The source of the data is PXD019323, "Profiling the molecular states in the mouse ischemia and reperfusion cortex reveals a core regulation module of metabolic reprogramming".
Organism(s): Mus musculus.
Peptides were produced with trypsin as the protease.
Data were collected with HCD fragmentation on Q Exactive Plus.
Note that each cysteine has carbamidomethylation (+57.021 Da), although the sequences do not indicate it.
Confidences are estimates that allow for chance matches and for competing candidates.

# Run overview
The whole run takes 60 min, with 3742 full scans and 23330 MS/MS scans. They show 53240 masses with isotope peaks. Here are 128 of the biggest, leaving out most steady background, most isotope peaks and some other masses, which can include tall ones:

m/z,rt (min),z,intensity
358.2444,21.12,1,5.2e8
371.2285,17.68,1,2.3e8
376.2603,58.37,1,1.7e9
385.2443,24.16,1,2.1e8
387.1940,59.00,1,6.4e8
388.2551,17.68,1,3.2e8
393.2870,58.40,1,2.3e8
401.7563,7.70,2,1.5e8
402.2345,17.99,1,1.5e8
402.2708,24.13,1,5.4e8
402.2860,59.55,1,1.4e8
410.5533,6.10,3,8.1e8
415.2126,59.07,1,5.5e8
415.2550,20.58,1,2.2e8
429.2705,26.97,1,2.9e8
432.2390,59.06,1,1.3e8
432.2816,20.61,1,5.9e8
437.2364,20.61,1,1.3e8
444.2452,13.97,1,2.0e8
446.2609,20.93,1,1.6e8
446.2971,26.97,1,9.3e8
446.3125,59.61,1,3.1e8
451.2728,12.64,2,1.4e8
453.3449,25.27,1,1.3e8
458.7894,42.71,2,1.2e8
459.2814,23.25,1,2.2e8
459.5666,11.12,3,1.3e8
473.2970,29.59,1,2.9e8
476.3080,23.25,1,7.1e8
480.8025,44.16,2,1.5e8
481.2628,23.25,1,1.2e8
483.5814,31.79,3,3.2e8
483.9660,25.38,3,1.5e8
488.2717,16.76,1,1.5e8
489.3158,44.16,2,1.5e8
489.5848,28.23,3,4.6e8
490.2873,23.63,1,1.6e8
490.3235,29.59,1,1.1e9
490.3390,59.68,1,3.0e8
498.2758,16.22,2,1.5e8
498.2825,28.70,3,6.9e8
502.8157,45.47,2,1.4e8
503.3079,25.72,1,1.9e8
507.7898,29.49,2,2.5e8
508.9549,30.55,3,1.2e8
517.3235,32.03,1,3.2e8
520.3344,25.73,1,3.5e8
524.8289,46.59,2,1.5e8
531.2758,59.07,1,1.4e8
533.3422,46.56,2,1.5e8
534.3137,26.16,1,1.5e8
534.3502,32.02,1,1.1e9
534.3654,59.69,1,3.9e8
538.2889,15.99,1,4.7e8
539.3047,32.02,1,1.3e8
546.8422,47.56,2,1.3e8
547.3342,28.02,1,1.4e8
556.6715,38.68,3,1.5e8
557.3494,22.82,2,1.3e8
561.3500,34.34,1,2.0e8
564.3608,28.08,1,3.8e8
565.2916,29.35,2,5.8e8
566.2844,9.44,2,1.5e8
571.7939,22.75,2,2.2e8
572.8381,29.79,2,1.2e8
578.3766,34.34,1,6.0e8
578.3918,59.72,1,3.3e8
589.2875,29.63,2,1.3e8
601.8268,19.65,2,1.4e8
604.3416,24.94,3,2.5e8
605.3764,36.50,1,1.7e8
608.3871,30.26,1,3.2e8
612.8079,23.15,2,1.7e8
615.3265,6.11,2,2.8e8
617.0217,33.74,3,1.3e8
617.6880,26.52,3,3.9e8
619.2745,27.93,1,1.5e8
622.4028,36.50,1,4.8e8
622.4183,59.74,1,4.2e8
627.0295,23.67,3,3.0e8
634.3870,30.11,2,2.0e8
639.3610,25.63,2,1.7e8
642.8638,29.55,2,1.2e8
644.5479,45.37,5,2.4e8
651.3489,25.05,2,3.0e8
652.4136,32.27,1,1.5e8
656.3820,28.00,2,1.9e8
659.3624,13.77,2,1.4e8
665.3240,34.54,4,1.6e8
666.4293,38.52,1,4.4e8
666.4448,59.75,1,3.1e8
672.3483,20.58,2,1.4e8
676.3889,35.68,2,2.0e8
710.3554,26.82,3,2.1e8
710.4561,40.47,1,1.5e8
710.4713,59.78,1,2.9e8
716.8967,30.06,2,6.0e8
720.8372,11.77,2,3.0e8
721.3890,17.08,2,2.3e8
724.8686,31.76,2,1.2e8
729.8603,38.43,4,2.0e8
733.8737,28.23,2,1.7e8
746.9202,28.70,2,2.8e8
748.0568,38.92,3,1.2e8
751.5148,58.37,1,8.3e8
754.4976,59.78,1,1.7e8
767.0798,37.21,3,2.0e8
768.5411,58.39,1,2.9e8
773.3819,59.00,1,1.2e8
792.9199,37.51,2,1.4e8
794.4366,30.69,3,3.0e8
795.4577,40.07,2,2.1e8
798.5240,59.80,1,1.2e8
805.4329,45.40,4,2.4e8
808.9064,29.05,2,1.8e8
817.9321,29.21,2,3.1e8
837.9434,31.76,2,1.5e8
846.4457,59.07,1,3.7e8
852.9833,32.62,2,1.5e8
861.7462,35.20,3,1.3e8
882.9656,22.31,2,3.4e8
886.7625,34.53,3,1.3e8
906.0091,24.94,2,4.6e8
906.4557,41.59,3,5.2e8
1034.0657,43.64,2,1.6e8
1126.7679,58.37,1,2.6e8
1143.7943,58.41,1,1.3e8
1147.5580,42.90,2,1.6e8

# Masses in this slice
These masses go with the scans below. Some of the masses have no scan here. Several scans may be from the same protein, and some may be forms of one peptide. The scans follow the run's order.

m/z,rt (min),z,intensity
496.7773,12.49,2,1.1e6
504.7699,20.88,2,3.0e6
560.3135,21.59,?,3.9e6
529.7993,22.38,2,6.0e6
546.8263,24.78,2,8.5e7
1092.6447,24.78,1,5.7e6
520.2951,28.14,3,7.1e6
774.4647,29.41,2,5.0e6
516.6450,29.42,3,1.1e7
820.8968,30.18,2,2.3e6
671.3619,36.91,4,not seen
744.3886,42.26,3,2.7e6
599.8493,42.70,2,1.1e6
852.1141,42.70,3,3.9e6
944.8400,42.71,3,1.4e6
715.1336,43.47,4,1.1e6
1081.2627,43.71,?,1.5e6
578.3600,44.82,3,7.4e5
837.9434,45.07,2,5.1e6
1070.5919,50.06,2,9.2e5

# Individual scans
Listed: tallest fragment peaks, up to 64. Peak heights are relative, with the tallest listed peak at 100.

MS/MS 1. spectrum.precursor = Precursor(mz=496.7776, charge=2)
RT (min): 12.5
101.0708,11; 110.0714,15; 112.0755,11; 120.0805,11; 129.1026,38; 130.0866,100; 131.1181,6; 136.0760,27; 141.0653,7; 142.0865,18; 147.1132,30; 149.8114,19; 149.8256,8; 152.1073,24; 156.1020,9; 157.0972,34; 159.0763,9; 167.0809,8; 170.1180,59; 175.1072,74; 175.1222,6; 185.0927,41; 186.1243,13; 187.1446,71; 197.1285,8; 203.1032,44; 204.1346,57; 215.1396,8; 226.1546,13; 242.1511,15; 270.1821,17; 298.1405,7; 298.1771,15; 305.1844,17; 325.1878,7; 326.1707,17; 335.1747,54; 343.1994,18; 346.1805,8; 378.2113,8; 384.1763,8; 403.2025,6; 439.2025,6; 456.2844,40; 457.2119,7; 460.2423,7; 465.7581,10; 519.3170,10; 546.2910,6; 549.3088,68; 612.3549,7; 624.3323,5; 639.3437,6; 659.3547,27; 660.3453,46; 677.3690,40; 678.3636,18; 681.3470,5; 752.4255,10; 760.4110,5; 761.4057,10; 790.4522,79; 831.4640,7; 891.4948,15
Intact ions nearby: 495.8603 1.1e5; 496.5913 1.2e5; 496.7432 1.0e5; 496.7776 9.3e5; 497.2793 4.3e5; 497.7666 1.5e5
Best match: TTLQK[+86.0368]MGK
Assignment confidence: 0.90
Source protein: Chromobox protein homolog 3 (Cbx3, P23198)
Peak annotations:
- y(1) +K, 147.1132
- y(2) +G, 204.1346
- y(3) +M, 335.1747
- y(4) +K[+86.0368], 549.3088
- y(5) +Q, 677.3690
- y(6) +L, 790.4522
- y(7) +T, 891.4948
- b(2) +TT, 203.1032
- y(1)-H2O, 129.1026
- y(1)-NH3, 130.0866
- y(2)-H2O, 186.1243
- y(5)-NH3, 660.3453
- b(2)-H2O, 185.0927
- b(3)-H2O, 298.1771
- a(2), 175.1072
- int(TL-CO), 187.1446
- int(TL-H2O), 197.1285
- int(TL), 215.1396
- int(LQ), 242.1511
- int(QK[+86.0368]), 343.1994
- int(K[+86.0368]M), 346.1805
- int(K[+86.0368]MG), 403.2025
- int(LQK[+86.0368]), 456.2844
- Imm-Q, 101.0708

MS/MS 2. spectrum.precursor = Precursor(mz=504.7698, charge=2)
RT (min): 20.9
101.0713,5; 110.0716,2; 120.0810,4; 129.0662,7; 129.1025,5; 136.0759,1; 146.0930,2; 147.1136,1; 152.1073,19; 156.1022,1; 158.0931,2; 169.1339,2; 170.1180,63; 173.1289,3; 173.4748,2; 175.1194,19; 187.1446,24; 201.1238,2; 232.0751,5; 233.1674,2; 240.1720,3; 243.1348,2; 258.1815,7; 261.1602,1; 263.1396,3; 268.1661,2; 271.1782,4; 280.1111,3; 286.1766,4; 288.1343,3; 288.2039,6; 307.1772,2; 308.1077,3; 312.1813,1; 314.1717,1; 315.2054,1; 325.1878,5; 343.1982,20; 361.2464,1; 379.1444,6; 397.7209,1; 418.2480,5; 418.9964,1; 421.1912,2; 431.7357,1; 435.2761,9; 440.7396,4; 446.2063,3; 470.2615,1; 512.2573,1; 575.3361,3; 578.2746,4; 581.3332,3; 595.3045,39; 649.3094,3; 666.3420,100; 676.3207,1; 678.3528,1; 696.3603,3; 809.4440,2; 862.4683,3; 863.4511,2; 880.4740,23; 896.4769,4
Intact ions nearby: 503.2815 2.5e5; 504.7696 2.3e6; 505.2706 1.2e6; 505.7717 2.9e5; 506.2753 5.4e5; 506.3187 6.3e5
Best match: GAK[+86.0368]ACFLR
Assignment confidence: 0.90
Source protein: Electrogenic aspartate/glutamate antiporter SLC25A12, mitochondrial (Slc25a12, Q8BH59) (or a close relative)
Peak annotations:
- y(1) +R, 175.1194
- y(2) +L, 288.2039
- y(3) +F, 435.2761
- y(4) +C, 595.3045
- y(5) +A, 666.3420
- y(6) +K[+86.0368], 880.4740
- y(6)++, 440.7396
- b(2) +GA, 129.0662
- b(3) +K[+86.0368], 343.1982
- y(1)-NH3, 158.0931
- y(2)-NH3, 271.1782
- y(3)-NH3, 418.2480
- y(4)-NH3, 578.2746
- y(5)-NH3, 649.3094
- y(6)-NH3, 863.4511
- b(3)-H2O, 325.1878
- a(2), 101.0713
- a(3), 315.2054
- int(AC), 232.0751
- int(FL-CO), 233.1674
- int(AK[+86.0368]-CO), 258.1815
- int(FL), 261.1602
- int(CF-CO), 280.1111
- int(AK[+86.0368]), 286.1766
- int(CF), 308.1077
- int(ACF), 379.1444
- int(CFL), 421.1912
- int(K[+86.0368]AC), 446.2063
- Imm-F, 120.0810

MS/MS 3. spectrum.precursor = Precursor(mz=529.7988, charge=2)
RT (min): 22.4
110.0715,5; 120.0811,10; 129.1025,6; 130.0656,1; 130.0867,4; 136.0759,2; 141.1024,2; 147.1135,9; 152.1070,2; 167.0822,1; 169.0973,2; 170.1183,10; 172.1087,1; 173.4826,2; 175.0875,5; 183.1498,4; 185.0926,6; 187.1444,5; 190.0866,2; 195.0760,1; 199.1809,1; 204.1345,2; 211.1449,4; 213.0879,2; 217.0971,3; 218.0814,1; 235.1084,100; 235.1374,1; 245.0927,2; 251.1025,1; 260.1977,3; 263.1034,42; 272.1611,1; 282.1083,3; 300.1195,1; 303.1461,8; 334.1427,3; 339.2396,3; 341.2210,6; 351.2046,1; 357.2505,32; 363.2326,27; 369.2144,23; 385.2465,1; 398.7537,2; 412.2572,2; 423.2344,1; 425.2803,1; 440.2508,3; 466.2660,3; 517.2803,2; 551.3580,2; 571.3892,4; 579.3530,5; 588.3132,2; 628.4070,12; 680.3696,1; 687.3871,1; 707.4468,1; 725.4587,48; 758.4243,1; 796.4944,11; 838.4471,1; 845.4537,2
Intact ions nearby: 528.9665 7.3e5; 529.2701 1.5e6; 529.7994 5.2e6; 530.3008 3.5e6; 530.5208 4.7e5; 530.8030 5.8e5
Best match: DFAPGK[+86.0368]PLK
Assignment confidence: 0.90
Source protein: Aconitate hydratase, mitochondrial (Aco2, Q99KI0)
Peak annotations:
- y(1) +K, 147.1135
- y(2) +L, 260.1977
- y(3) +P, 357.2505
- y(4) +K[+86.0368], 571.3892
- y(5) +G, 628.4070
- y(6) +P, 725.4587
- y(6)++, 363.2326
- y(7) +A, 796.4944
- y(7)++, 398.7537
- b(2) +DF, 263.1034
- b(3) +A, 334.1427
- y(1)-H2O, 129.1025
- y(1)-NH3, 130.0867
- y(3)-H2O, 339.2396
- b(2)-H2O, 245.0927
- a(2), 235.1084
- int(AP-CO), 141.1024
- int(AP), 169.0973
- int(PL-CO), 183.1498
- int(PL), 211.1449
- int(GK[+86.0368]), 272.1611
- int(PGK[+86.0368]), 369.2144
- int(K[+86.0368]PL), 425.2803
- int(APGK[+86.0368]), 440.2508
- int(PGK[+86.0368]P), 466.2660
- int(PGK[+86.0368]PL), 579.3530
- Imm-F, 120.0811

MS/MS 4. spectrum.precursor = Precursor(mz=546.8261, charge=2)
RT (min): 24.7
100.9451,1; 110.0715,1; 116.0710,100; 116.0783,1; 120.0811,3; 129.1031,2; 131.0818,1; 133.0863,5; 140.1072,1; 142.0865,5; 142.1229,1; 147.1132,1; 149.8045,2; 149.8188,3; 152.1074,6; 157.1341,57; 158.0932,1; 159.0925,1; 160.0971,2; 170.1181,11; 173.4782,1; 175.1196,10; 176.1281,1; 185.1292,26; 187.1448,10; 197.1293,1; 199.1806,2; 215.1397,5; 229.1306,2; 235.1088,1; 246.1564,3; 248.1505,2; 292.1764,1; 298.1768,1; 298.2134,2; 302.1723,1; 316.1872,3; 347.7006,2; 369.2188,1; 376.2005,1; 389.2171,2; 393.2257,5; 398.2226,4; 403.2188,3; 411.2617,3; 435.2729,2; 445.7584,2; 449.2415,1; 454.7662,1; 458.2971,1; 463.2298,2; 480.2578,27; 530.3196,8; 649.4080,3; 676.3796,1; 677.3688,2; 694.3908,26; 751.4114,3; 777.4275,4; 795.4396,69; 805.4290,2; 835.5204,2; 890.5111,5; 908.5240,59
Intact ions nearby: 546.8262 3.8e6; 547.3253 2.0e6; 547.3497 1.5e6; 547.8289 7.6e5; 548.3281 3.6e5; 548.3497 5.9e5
Best match: AIITK[+86.0368]SFAR
Assignment confidence: 0.90
Source protein: Aconitate hydratase, mitochondrial (Aco2, Q99KI0)
Peak annotations:
- y(1) +R, 175.1196
- y(2) +A, 246.1564
- y(3) +F, 393.2257
- y(4) +S, 480.2578
- y(5) +K[+86.0368], 694.3908
- y(5)++, 347.7006
- y(6) +T, 795.4396
- y(6)++, 398.2226
- y(7) +I, 908.5240
- y(7)++, 454.7662
- b(2) +AI, 185.1292
- b(3) +I, 298.2134
- y(1)-NH3, 158.0932
- y(2)-NH3, 229.1306
- y(3)-NH3, 376.2005
- y(4)-NH3, 463.2298
- y(5)-H2O, 676.3796
- y(5)-NH3, 677.3688
- y(6)-H2O, 777.4275
- y(6)-H2O++, 389.2171
- y(7)-H2O, 890.5111
- y(7)-H2O++, 445.7584
- a(2), 157.1341
- int(IT-CO), 187.1448
- int(IT-H2O), 197.1293
- int(IT), 215.1397
- int(SF), 235.1088
- int(TK[+86.0368]-H2O), 298.1768
- int(K[+86.0368]S), 302.1723
- int(TK[+86.0368]), 316.1872
- int(TK[+86.0368]S), 403.2188
- int(K[+86.0368]SF), 449.2415
- Imm-F, 120.0811

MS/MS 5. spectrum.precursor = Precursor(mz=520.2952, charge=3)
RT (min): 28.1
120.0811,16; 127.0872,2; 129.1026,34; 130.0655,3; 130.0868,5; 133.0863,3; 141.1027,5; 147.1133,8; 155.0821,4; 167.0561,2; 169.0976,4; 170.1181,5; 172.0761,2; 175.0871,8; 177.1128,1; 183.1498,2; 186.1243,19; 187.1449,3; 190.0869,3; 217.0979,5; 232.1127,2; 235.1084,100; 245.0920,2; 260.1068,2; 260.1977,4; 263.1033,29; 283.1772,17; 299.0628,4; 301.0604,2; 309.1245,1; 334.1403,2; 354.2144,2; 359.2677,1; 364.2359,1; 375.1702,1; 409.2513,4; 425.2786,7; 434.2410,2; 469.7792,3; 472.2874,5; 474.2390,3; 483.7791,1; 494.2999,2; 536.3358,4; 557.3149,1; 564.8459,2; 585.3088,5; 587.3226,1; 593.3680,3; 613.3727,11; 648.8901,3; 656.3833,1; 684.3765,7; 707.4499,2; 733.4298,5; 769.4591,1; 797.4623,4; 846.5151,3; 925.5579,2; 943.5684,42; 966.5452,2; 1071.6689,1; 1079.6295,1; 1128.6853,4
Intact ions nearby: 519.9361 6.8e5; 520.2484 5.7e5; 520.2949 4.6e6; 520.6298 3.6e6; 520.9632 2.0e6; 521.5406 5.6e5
Compared with scan 3, the neutral mass is about 500.28 Da heavier. Recurring here: scan 3's b(2), b(3), y(1) and y(2). Shifted by that mass, divided by the ion's charge: scan 3's y(4) to 1071.6689 (y(8) here), y(5) to 1128.6853 (y(9) here), y(6)++ to 613.3727 (y(10)++ here), y(7)++ to 648.8901 (y(11)++ here).
Best match: DFAPGKPLK[+86.0368]CVIK
Assignment confidence: 0.90
Source protein: Aconitate hydratase, mitochondrial (Aco2, Q99KI0)
Peak annotations:
- y(1) +K, 147.1133
- y(2) +I, 260.1977
- y(3) +V, 359.2677
- y(5) +K[+86.0368]C, 733.4298
- y(6) +L, 846.5151
- y(7) +P, 943.5684
- y(7)++, 472.2874
- y(8) +K, 1071.6689
- y(8)++, 536.3358
- y(9) +G, 1128.6853
- y(9)++, 564.8459
- y(10)++ +P, 613.3727
- y(10)+++, 409.2513
- y(11)++ +A, 648.8901
- b(2) +DF, 263.1033
- b(3) +A, 334.1403
- y(1)-H2O, 129.1026
- y(1)-NH3, 130.0868
- b(2)-H2O, 245.0920
- a(2), 235.1084
- int(PG-CO), 127.0872
- int(AP-CO), 141.1027
- int(PG), 155.0821
- int(AP), 169.0976
- int(GK), 186.1243
- int(CV-CO), 232.1127
- int(CV), 260.1068
- int(PGK), 283.1772
- int(APGK), 354.2144
- int(K[+86.0368]C), 375.1702
- int(PLK[+86.0368]), 425.2786
- int(K[+86.0368]CV), 474.2390
- int(PLK[+86.0368]C), 585.3088
- int(LK[+86.0368]CV), 587.3226
- int(PLK[+86.0368]CV), 684.3765
- int(PGKPLK[+86.0368]), 707.4499
- int(PLK[+86.0368]CVI), 797.4623
- Imm-F, 120.0811

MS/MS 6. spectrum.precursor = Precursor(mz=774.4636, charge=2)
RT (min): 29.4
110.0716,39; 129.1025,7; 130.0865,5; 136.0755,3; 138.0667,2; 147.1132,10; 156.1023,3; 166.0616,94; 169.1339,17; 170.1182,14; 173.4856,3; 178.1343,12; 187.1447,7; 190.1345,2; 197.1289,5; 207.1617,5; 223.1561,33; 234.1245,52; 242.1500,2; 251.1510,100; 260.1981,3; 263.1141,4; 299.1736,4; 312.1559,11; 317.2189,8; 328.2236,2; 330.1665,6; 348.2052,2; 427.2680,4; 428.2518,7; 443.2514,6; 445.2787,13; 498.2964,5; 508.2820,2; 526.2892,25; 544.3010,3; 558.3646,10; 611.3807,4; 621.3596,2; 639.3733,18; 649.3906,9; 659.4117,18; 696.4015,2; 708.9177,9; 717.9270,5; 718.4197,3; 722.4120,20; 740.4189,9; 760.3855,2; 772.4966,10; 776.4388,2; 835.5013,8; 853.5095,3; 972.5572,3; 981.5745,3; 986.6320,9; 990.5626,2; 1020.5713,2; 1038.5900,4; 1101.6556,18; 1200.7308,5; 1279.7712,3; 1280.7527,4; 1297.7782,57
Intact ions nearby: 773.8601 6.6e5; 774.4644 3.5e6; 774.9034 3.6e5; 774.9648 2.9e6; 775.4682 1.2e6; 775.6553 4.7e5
Best match: IHPVDK[+86.0368]LTIQGLK
Assignment confidence: 0.90
Source protein: Aconitate hydratase, mitochondrial (Aco2, Q99KI0)
Peak annotations:
- y(1) +K, 147.1132
- y(2) +L, 260.1981
- y(3) +G, 317.2189
- y(4) +Q, 445.2787
- y(5) +I, 558.3646
- y(6) +T, 659.4117
- y(7) +L, 772.4966
- y(8) +K[+86.0368], 986.6320
- y(9) +D, 1101.6556
- y(10) +V, 1200.7308
- y(11) +P, 1297.7782
- y(11)++, 649.3906
- y(12)++ +H, 717.9270
- b(2) +IH, 251.1510
- b(3) +P, 348.2052
- b(6) +VDK[+86.0368], 776.4388
- b(8) +LT, 990.5626
- y(1)-H2O, 129.1025
- y(1)-NH3, 130.0865
- y(4)-H2O, 427.2680
- y(4)-NH3, 428.2518
- y(11)-H2O, 1279.7712
- y(11)-NH3, 1280.7527
- y(12)-H2O++, 708.9177
- b(8)-H2O, 972.5572
- a(2), 223.1561
- int(PV-CO), 169.1339
- int(PV), 197.1289
- int(IQ), 242.1500
- int(IQG), 299.1736
- int(PVD), 312.1559
- int(K[+86.0368]L), 328.2236
- int(DK[+86.0368]), 330.1665
- int(DK[+86.0368]L), 443.2514
- int(PVDK[+86.0368]), 526.2892
- int(DK[+86.0368]LT), 544.3010
- int(PVDK[+86.0368]L), 639.3733
- int(PVDK[+86.0368]LT), 740.4189
- Imm-H, 110.0716

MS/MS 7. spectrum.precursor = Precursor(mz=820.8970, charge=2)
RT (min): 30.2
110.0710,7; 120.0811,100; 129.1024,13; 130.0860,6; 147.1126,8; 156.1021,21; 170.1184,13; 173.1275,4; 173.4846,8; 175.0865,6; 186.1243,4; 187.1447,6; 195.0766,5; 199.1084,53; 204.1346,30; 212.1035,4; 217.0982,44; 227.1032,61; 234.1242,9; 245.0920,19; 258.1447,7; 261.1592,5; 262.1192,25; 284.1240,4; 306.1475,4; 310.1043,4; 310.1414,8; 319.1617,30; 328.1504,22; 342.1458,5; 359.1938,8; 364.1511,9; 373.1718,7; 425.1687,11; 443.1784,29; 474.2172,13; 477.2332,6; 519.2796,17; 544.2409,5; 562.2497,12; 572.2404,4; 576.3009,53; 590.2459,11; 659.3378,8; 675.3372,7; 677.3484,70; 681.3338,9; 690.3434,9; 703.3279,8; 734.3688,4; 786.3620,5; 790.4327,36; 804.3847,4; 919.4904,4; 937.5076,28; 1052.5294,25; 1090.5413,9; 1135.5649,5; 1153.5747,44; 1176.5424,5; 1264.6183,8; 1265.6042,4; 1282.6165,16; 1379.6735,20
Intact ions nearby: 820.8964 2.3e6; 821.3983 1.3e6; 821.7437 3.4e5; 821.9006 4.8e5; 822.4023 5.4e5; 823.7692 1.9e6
Best match: FNPETDFLTGK[+72.0211]DGK
Assignment confidence: 0.90
Source protein: Aconitate hydratase, mitochondrial (Aco2, Q99KI0)
Peak annotations:
- y(1) +K, 147.1126
- y(2) +G, 204.1346
- y(3) +D, 319.1617
- y(4) +K[+72.0211], 519.2796
- y(5) +G, 576.3009
- y(6) +T, 677.3484
- y(7) +L, 790.4327
- y(8) +F, 937.5076
- y(9) +D, 1052.5294
- y(10) +T, 1153.5747
- y(11) +E, 1282.6165
- y(12) +P, 1379.6735
- y(12)++, 690.3434
- b(2) +FN, 262.1192
- y(1)-H2O, 129.1024
- y(1)-NH3, 130.0860
- y(2)-H2O, 186.1243
- y(6)-H2O, 659.3378
- y(8)-H2O, 919.4904
- y(10)-H2O, 1135.5649
- y(11)-H2O, 1264.6183
- y(11)-NH3, 1265.6042
- y(12)-H2O++, 681.3338
- b(2)-NH3, 245.0920
- b(3)-NH3, 342.1458
- b(5)-NH3, 572.2404
- a(2), 234.1242
- int(PE-CO), 199.1084
- int(NP), 212.1035
- int(PE), 227.1032
- int(GK[+72.0211]), 258.1447
- int(FL), 261.1592
- int(PET-H2O), 310.1414
- int(PET), 328.1504
- int(TGK[+72.0211]), 359.1938
- int(TDF), 364.1511
- int(GK[+72.0211]D), 373.1718
- int(PETD), 443.1784
- int(TGK[+72.0211]D), 474.2172
- int(TDFL), 477.2332
- int(PETDF), 590.2459
- int(PETDFL), 703.3279
- Imm-F, 120.0811

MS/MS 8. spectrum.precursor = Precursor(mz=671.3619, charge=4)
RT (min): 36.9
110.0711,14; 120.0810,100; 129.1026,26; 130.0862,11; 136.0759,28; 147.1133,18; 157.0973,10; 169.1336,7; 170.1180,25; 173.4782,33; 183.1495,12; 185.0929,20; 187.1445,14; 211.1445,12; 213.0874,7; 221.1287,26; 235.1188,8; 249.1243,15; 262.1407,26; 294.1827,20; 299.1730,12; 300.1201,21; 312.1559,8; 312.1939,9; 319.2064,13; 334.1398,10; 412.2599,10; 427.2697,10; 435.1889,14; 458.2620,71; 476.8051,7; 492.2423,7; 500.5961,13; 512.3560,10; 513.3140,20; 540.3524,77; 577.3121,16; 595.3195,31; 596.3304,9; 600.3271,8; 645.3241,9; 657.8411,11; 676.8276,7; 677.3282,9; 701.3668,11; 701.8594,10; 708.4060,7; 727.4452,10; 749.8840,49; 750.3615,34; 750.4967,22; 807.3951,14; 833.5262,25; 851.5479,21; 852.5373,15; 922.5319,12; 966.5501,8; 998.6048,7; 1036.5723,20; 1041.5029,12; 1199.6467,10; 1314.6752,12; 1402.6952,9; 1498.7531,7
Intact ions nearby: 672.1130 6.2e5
Best match: KQGLLPLTFADPSDYNK[+86.0368]IHPVDK
Assignment confidence: 0.90
Source protein: Aconitate hydratase, mitochondrial (Aco2, Q99KI0)
Peak annotations:
- y(1) +K, 147.1133
- y(2) +D, 262.1407
- y(4) +PV, 458.2620
- y(5) +H, 595.3195
- y(6) +I, 708.4060
- y(7) +K[+86.0368], 922.5319
- y(9) +YN, 1199.6467
- y(9)++, 600.3271
- y(10) +D, 1314.6752
- y(10)++, 657.8411
- y(12) +PS, 1498.7531
- y(12)++, 749.8840
- y(13)++ +D, 807.3951
- b(4), 427.2697
- b(5) +L, 540.3524
- b(6)++ +P, 319.2064
- b(7) +L, 750.4967
- b(9) +TF, 998.6048
- y(1)-H2O, 129.1026
- y(1)-NH3, 130.0862
- y(5)-H2O, 577.3121
- b(2)-H2O++, 120.0810
- b(8)-H2O, 833.5262
- a(5), 512.3560
- int(PS-CO), 157.0973
- int(LP-CO), 183.1495
- int(PS), 185.0929
- int(LP), 211.1445
- int(DP), 213.0874
- int(TF-CO), 221.1287
- int(HP), 235.1188
- int(TF), 249.1243
- int(PLT-H2O), 294.1827
- int(QGL), 299.1730
- int(DPS), 300.1201
- int(PVD), 312.1559
- int(PLT), 312.1939
- int(FAD), 334.1398
- int(QGLL), 412.2599
- int(TFAD), 435.1889
- int(PLTFAD), 645.3241
- Imm-H, 110.0711
- Imm-Y, 136.0759

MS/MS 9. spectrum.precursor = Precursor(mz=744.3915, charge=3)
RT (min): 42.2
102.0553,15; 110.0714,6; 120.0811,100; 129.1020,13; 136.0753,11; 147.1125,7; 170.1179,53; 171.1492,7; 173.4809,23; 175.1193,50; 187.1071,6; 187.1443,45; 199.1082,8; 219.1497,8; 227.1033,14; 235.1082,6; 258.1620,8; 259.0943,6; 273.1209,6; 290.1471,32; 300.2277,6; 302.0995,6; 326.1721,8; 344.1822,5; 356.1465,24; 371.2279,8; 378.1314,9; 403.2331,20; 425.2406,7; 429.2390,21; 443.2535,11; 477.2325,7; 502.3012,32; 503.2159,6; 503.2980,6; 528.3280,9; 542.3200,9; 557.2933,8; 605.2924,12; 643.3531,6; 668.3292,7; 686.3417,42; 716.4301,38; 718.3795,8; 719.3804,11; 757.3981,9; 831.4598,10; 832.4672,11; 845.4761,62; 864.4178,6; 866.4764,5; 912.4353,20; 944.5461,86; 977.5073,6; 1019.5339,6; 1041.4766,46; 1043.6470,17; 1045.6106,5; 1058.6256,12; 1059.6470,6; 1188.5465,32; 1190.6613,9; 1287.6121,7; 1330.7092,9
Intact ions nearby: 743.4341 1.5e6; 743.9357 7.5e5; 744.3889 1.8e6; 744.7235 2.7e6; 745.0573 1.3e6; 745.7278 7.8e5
Best match: KVEEAEPEEFVVEK[+86.0368]VLDR
Assignment confidence: 0.90
Source protein: Chromobox protein homolog 3 (Cbx3, P23198)
Peak annotations:
- y(1) +R, 175.1193
- y(2) +D, 290.1471
- y(3) +L, 403.2331
- y(4) +V, 502.3012
- y(5) +K[+86.0368], 716.4301
- y(6) +E, 845.4761
- y(7) +V, 944.5461
- b(5), 557.2933
- b(6) +E, 686.3417
- b(8) +PE, 912.4353
- b(9) +E, 1041.4766
- b(10) +F, 1188.5465
- b(11) +V, 1287.6121
- y(2)-NH3, 273.1209
- b(6)-H2O, 668.3292
- int(EP-CO), 199.1082
- int(EP), 227.1033
- int(EE), 259.0943
- int(EK[+86.0368]-H2O), 326.1721
- int(EK[+86.0368]), 344.1822
- int(EPE), 356.1465
- int(VEK[+86.0368]-H2O), 425.2406
- int(VEK[+86.0368]), 443.2535
- int(PEEF), 503.2159
- int(VVEK[+86.0368]), 542.3200
- Imm-E, 102.0553
- Imm-F, 120.0811

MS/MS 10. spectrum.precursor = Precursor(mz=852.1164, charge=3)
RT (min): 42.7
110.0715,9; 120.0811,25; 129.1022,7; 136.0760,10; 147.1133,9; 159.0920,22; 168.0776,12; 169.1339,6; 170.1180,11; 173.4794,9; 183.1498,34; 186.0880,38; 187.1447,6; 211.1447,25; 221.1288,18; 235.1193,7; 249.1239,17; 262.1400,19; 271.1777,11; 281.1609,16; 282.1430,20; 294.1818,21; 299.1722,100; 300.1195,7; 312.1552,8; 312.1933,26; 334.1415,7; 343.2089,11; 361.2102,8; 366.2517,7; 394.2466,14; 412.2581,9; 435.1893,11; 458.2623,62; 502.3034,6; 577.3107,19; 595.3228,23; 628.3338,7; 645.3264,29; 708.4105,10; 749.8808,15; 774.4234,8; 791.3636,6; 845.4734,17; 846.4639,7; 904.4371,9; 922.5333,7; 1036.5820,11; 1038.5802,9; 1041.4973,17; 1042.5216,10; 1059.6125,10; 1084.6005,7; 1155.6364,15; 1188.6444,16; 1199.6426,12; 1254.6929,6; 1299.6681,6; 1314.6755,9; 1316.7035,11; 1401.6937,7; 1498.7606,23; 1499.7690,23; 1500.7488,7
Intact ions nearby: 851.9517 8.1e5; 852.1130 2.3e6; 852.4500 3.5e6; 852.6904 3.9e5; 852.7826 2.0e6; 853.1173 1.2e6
Relative to scan 8, the neutral mass is about 128.09 Da lighter. Shared peaks include scan 8's y(4), y(5), y(6), y(7), y(9), y(10), y(12) and y(12)++. Moved by the same mass: scan 8's b(4) to 299.1722 (b(3) here), b(5) to 412.2581 (b(4) here).
Best match: QGLLPLTFADPSDYNK[+86.0368]IHPVDK
Assignment confidence: 0.90
Source protein: Aconitate hydratase, mitochondrial (Aco2, Q99KI0)
Peak annotations:
- y(1) +K, 147.1133
- y(2) +D, 262.1400
- y(3) +V, 361.2102
- y(4) +P, 458.2623
- y(5) +H, 595.3228
- y(6) +I, 708.4105
- y(7) +K[+86.0368], 922.5333
- y(8) +N, 1036.5820
- y(9) +Y, 1199.6426
- y(10) +D, 1314.6755
- y(11) +S, 1401.6937
- y(12) +P, 1498.7606
- y(12)++, 749.8808
- b(2) +QG, 186.0880
- b(3) +L, 299.1722
- b(4) +L, 412.2581
- y(1)-H2O, 129.1022
- y(5)-H2O, 577.3107
- b(2)-H2O, 168.0776
- b(3)-H2O, 281.1609
- b(3)-NH3, 282.1430
- b(4)-H2O, 394.2466
- b(14)-H2O, 1500.7488
- a(3), 271.1777
- int(LP-CO), 183.1498
- int(LP), 211.1447
- int(TF-CO), 221.1288
- int(HP), 235.1193
- int(TF), 249.1239
- int(PLT-H2O), 294.1818
- int(DPS), 300.1195
- int(PVD), 312.1552
- int(PLT), 312.1933
- int(FAD), 334.1415
- int(TFAD), 435.1893
- int(PLTFAD), 645.3264
- int(PSDYNK[+86.0368]), 791.3636
- Imm-H, 110.0715
- Imm-F, 120.0811
- Imm-Y, 136.0760
- y(12) iso1, 1499.7690

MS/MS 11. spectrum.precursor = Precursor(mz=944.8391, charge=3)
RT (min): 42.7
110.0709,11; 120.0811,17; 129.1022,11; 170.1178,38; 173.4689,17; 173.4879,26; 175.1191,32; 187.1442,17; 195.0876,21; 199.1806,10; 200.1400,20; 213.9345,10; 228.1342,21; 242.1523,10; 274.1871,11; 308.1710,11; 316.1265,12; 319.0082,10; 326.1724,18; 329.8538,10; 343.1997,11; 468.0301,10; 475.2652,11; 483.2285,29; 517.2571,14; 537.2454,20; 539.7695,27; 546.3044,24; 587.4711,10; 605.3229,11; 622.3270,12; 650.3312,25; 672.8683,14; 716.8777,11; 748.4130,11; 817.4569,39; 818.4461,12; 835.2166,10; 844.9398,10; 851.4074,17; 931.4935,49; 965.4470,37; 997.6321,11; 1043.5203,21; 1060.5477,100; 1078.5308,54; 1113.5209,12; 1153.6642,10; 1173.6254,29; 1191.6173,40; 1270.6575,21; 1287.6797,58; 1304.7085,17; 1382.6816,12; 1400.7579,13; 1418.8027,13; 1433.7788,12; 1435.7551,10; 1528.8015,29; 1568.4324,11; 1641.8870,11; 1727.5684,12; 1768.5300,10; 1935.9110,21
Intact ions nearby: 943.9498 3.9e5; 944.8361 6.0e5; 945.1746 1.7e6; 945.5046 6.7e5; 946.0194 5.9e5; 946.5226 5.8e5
Best match: GHLDNISNNLLIGAINIENGK[+86.0368]ANSVR
Assignment confidence: 0.90
Source protein: Aconitate hydratase, mitochondrial (Aco2, Q99KI0)
Peak annotations:
- y(1) +R, 175.1191
- y(2) +V, 274.1871
- y(4) +NS, 475.2652
- y(5) +A, 546.3044
- y(7) +GK[+86.0368], 817.4569
- y(8) +N, 931.4935
- y(9) +E, 1060.5477
- y(10) +I, 1173.6254
- y(11) +N, 1287.6797
- y(12) +I, 1400.7579
- y(14) +GA, 1528.8015
- y(15) +I, 1641.8870
- b(2) +GH, 195.0876
- b(3) +L, 308.1710
- b(5) +DN, 537.2454
- b(6) +I, 650.3312
- b(8) +SN, 851.4074
- b(9) +N, 965.4470
- b(9)++, 483.2285
- b(10) +L, 1078.5308
- b(10)++, 539.7695
- b(11) +L, 1191.6173
- b(12) +I, 1304.7085
- b(14)++ +GA, 716.8777
- y(9)-NH3, 1043.5203
- y(11)-NH3, 1270.6575
- int(NI-CO), 200.1400
- int(NI), 228.1342
- int(IGA), 242.1523
- int(SNN), 316.1265
- int(GK[+86.0368]A), 343.1997
- Imm-H, 110.0709

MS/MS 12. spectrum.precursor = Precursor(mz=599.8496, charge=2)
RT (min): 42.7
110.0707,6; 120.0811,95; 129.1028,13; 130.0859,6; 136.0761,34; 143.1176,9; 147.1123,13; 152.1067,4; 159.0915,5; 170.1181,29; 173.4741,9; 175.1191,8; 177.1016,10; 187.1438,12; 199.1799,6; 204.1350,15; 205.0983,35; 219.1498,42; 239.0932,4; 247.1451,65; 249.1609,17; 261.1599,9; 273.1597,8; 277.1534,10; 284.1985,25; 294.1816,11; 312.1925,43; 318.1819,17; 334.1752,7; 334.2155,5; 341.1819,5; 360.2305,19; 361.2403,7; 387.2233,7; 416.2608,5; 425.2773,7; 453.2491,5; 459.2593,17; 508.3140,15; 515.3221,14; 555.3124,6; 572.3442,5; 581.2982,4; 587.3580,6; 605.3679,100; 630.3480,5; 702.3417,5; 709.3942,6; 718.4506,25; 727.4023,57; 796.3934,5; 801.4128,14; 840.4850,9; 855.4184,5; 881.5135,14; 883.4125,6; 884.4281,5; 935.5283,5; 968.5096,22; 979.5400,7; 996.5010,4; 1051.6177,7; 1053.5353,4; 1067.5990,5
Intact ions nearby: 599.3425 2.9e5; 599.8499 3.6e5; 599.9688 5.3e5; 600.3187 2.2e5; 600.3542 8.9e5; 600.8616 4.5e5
Best match: FGLYLPK[+86.0368]FK
Assignment confidence: 0.90
Source protein: Electrogenic aspartate/glutamate antiporter SLC25A12, mitochondrial (Slc25a12, Q8BH59)
Peak annotations:
- y(1) +K, 147.1123
- y(2) +F, 294.1816
- y(3) +K[+86.0368], 508.3140
- y(4) +P, 605.3679
- y(5) +L, 718.4506
- y(6) +Y, 881.5135
- y(8) +GL, 1051.6177
- b(2) +FG, 205.0983
- b(3) +L, 318.1819
- y(1)-H2O, 129.1028
- y(1)-NH3, 130.0859
- y(2)-NH3, 277.1534
- y(4)-H2O, 587.3580
- a(2), 177.1016
- int(GLY), 334.1752
- int(LPK[+86.0368]), 425.2773
- int(PK[+86.0368]F), 459.2593
- int(LPK[+86.0368]F), 572.3442
- Imm-F, 120.0811
- Imm-Y, 136.0761

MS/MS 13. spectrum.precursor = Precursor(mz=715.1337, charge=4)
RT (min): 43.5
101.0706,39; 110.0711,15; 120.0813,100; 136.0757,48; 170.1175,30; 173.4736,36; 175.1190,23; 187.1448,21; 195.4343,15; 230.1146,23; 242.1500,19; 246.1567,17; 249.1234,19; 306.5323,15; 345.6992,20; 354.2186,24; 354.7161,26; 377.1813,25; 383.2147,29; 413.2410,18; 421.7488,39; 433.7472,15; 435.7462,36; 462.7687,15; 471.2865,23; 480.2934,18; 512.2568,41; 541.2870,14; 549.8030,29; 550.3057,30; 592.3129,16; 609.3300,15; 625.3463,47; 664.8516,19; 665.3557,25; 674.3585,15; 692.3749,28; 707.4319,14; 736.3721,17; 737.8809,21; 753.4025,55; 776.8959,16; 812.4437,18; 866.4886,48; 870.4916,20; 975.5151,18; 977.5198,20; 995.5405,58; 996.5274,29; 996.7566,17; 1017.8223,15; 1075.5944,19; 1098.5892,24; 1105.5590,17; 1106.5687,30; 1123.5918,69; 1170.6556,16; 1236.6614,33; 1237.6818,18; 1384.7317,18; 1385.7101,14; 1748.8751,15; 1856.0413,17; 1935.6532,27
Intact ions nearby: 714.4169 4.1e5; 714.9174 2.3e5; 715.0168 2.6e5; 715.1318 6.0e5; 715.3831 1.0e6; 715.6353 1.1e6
Best match: KK[+86.0368]HLNYVEFTQFLQELQLEHAR
Assignment confidence: 0.50
Alternative assignments: K[+86.0368]KHLNYVEFTQFLQELQLEHAR (confidence 0.40)
Same sequence; the site is what is uncertain.
Source protein: Electrogenic aspartate/glutamate antiporter SLC25A12, mitochondrial (Slc25a12, Q8BH59)
Peak annotations for the first candidate:
- y(1) +R, 175.1190
- y(2) +A, 246.1567
- y(3) +H, 383.2147
- y(4) +E, 512.2568
- y(5) +L, 625.3463
- y(6) +Q, 753.4025
- y(7) +L, 866.4886
- y(7)++, 433.7472
- y(8) +E, 995.5405
- y(9) +Q, 1123.5918
- y(10) +L, 1236.6614
- y(11)++ +F, 692.3749
- b(3) +KK[+86.0368]H, 480.2934
- b(5) +LN, 707.4319
- b(5)++, 354.2186
- b(6) +Y, 870.4916
- b(6)++, 435.7462
- b(8) +VE, 1098.5892
- b(8)++, 549.8030
- b(11)++ +FTQ, 737.8809
- b(12)+++ +F, 541.2870
- b(15)++ +LQE, 996.5274
- y(6)-NH3, 736.3721
- y(8)-H2O, 977.5198
- y(9)-H2O, 1105.5590
- y(9)-NH3, 1106.5687
- b(5)-NH3++, 345.6992
- b(10)-H2O++, 664.8516
- b(10)-NH3++, 665.3557
- int(TQ), 230.1146
- int(LQ), 242.1500
- int(FT), 249.1234
- int(NYV), 377.1813
- Imm-Q, 101.0706
- Imm-H, 110.0711
- Imm-F, 120.0813
- Imm-Y, 136.0757
- b(8)++ iso1, 550.3057

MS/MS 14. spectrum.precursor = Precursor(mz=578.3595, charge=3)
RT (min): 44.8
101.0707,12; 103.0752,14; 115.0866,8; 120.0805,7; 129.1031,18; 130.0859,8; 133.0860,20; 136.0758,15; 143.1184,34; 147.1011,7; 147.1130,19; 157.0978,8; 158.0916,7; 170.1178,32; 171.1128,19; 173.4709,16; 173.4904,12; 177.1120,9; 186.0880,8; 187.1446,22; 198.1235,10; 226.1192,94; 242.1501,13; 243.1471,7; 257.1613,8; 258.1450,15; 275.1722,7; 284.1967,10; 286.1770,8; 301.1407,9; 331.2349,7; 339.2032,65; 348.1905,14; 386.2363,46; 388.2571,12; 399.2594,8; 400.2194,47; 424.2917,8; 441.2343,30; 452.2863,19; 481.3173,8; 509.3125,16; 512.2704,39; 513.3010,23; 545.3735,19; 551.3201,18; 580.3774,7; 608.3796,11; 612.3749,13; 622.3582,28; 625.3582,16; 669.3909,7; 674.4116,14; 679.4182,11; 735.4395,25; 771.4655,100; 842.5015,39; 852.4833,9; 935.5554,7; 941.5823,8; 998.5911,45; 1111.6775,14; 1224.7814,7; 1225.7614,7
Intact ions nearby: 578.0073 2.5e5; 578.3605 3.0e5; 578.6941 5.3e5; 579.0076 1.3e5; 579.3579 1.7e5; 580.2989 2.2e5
Best match: GLIPQLIGVAPEK[+86.0368]AIK
Assignment confidence: 0.75
Alternative assignments: GLLPQLLGVAPEK[+86.0368]AIK (confidence 0.10)
Mass alone cannot separate the I and L versions.
Source protein: Electrogenic aspartate/glutamate antiporter SLC25A12, mitochondrial (Slc25a12, Q8BH59) (or a close relative)
Peak annotations for the first candidate:
- y(1) +K, 147.1130
- y(3) +AI, 331.2349
- y(4) +K[+86.0368], 545.3735
- y(5) +E, 674.4116
- y(6) +P, 771.4655
- y(6)++, 386.2363
- y(7) +A, 842.5015
- y(8) +V, 941.5823
- y(9) +G, 998.5911
- y(10) +I, 1111.6775
- b(2) +GL, 171.1128
- b(3) +I, 284.1967
- b(5) +PQ, 509.3125
- y(1)-H2O, 129.1031
- y(1)-NH3, 130.0859
- a(2), 143.1184
- a(5), 481.3173
- int(IPQ), 339.2032
- int(K[+86.0368]AI), 399.2594
- int(PEK[+86.0368]), 441.2343
- int(LIPQ), 452.2863
- int(APEK[+86.0368]), 512.2704
- int(PQLIGV), 608.3796
- int(PEK[+86.0368]AI), 625.3582
- Imm-Q, 101.0707

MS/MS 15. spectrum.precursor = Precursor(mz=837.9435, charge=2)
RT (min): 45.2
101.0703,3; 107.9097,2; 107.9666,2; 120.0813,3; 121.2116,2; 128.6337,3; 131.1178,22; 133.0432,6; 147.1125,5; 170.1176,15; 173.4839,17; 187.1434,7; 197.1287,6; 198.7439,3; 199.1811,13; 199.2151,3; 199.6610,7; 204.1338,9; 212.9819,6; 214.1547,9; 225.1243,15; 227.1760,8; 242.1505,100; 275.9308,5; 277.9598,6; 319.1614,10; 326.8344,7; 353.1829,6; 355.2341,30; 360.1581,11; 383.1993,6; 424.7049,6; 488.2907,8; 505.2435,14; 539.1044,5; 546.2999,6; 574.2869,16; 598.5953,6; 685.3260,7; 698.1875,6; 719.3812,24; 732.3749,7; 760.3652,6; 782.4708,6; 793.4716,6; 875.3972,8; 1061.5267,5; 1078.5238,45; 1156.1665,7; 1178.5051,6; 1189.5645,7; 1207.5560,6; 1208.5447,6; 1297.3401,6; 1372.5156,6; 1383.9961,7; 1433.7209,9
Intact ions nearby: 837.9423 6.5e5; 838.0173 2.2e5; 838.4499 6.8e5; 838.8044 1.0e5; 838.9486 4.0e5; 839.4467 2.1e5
Best match: LQLLEPFDK[+86.0368]WDGK
Assignment confidence: 0.90
Source protein: Aconitate hydratase, mitochondrial (Aco2, Q99KI0)
Peak annotations:
- y(1) +K, 147.1125
- y(2) +G, 204.1338
- y(3) +D, 319.1614
- y(4) +W, 505.2435
- y(5) +K[+86.0368], 719.3812
- y(8) +PFD, 1078.5238
- y(9) +E, 1207.5560
- y(11) +LL, 1433.7209
- b(2) +LQ, 242.1505
- b(3) +L, 355.2341
- y(9)-H2O, 1189.5645
- b(2)-NH3, 225.1243
- a(2), 214.1547
- int(LL-CO), 199.1811
- int(LL), 227.1760
- int(PFD), 360.1581
- int(PFDK[+86.0368]), 574.2869
- int(PFDK[+86.0368]W), 760.3652
- int(PFDK[+86.0368]WD), 875.3972
- Imm-Q, 101.0703
- Imm-F, 120.0813

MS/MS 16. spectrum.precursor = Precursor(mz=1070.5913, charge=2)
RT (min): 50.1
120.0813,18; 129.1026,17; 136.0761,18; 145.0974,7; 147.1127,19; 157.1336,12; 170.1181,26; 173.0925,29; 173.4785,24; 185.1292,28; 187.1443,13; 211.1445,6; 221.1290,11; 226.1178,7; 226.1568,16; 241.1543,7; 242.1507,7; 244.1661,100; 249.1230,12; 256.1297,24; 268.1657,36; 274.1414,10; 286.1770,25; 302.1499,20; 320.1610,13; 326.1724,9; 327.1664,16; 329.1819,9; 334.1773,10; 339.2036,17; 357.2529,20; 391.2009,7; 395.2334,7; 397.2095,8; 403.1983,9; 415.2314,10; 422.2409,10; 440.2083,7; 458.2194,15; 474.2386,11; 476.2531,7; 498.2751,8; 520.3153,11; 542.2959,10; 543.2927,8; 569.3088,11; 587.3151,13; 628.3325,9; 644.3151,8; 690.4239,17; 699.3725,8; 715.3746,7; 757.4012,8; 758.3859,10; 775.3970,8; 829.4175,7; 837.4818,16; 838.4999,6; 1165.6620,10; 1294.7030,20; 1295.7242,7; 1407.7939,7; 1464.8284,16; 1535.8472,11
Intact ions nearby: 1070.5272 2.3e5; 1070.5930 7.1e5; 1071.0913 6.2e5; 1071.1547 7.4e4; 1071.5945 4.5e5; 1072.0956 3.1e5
Best match: LATATFAGIENK[+86.0368]FGLYLPK
Assignment confidence: 0.90
Source protein: Electrogenic aspartate/glutamate antiporter SLC25A12, mitochondrial (Slc25a12, Q8BH59)
Peak annotations:
- y(1) +K, 147.1127
- y(2) +P, 244.1661
- y(3) +L, 357.2529
- y(4) +Y, 520.3153
- y(6) +GL, 690.4239
- y(7) +F, 837.4818
- y(9) +NK[+86.0368], 1165.6620
- y(10) +E, 1294.7030
- y(11) +I, 1407.7939
- y(12) +G, 1464.8284
- y(13) +A, 1535.8472
- b(2) +LA, 185.1292
- b(3) +T, 286.1770
- y(1)-H2O, 129.1026
- y(2)-H2O, 226.1568
- b(3)-H2O, 268.1657
- b(4)-H2O, 339.2036
- b(6)-H2O, 587.3151
- b(8)-H2O, 715.3746
- a(2), 157.1336
- int(AT-CO), 145.0974
- int(AT), 173.0925
- int(LP), 211.1445
- int(TF-CO), 221.1290
- int(AGI), 242.1507
- int(TF), 249.1230
- int(TAT-H2O), 256.1297
- int(TAT), 274.1414
- int(ATF-H2O), 302.1499
- int(ATF), 320.1610
- int(NK[+86.0368]), 329.1819
- int(GLY), 334.1773
- int(ATFA), 391.2009
- int(NK[+86.0368]F), 476.2531
- Imm-F, 120.0813
- Imm-Y, 136.0761

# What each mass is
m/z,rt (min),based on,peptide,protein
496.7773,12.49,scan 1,TTLQK[+86.0368]MGK,Cbx3
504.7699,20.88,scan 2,GAK[+86.0368]ACFLR,Slc25a12 (or a close relative)
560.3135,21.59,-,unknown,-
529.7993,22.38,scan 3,DFAPGK[+86.0368]PLK,Aco2
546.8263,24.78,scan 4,AIITK[+86.0368]SFAR,Aco2
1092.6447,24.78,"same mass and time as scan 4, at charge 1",AIITK[+86.0368]SFAR,Aco2
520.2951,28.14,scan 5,DFAPGKPLK[+86.0368]CVIK,Aco2
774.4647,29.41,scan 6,IHPVDK[+86.0368]LTIQGLK,Aco2
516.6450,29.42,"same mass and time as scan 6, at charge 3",IHPVDK[+86.0368]LTIQGLK,Aco2
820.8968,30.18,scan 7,FNPETDFLTGK[+72.0211]DGK,Aco2
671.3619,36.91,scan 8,KQGLLPLTFADPSDYNK[+86.0368]IHPVDK,Aco2
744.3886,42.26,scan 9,KVEEAEPEEFVVEK[+86.0368]VLDR,Cbx3
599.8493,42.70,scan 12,FGLYLPK[+86.0368]FK,Slc25a12
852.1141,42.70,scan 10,QGLLPLTFADPSDYNK[+86.0368]IHPVDK,Aco2
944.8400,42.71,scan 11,GHLDNISNNLLIGAINIENGK[+86.0368]ANSVR,Aco2
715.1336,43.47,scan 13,KK[+86.0368]HLNYVEFTQFLQELQLEHAR (site uncertain),Slc25a12
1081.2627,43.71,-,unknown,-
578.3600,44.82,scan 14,GLIPQLIGVAPEK[+86.0368]AIK (I or L uncertain),Slc25a12 (or a close relative)
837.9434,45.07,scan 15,LQLLEPFDK[+86.0368]WDGK,Aco2
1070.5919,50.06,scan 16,LATATFAGIENK[+86.0368]FGLYLPK,Slc25a12

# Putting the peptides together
- Scans 1 and 9: 2 peptides of Chromobox protein homolog 3 (Cbx3, P23198). These scans cover residues 6-13 and 21-38 of its 183 residues.
- Scans 2, 12, 13, 14 and 16: 5 peptides of Electrogenic aspartate/glutamate antiporter SLC25A12, mitochondrial (Slc25a12, Q8BH59). These scans cover residues 142-163, 391-406, 483-490 and 641-661 of its 677 residues. 2 of the peptides could also come from a close relative.
- Scans 3, 4, 5, 6, 7, 8, 10, 11 and 15: 9 peptides of Aconitate hydratase, mitochondrial (Aco2, Q99KI0). These scans cover residues 507-520, 565-577, 608-633, 685-693 and 701-743 of its 780 residues.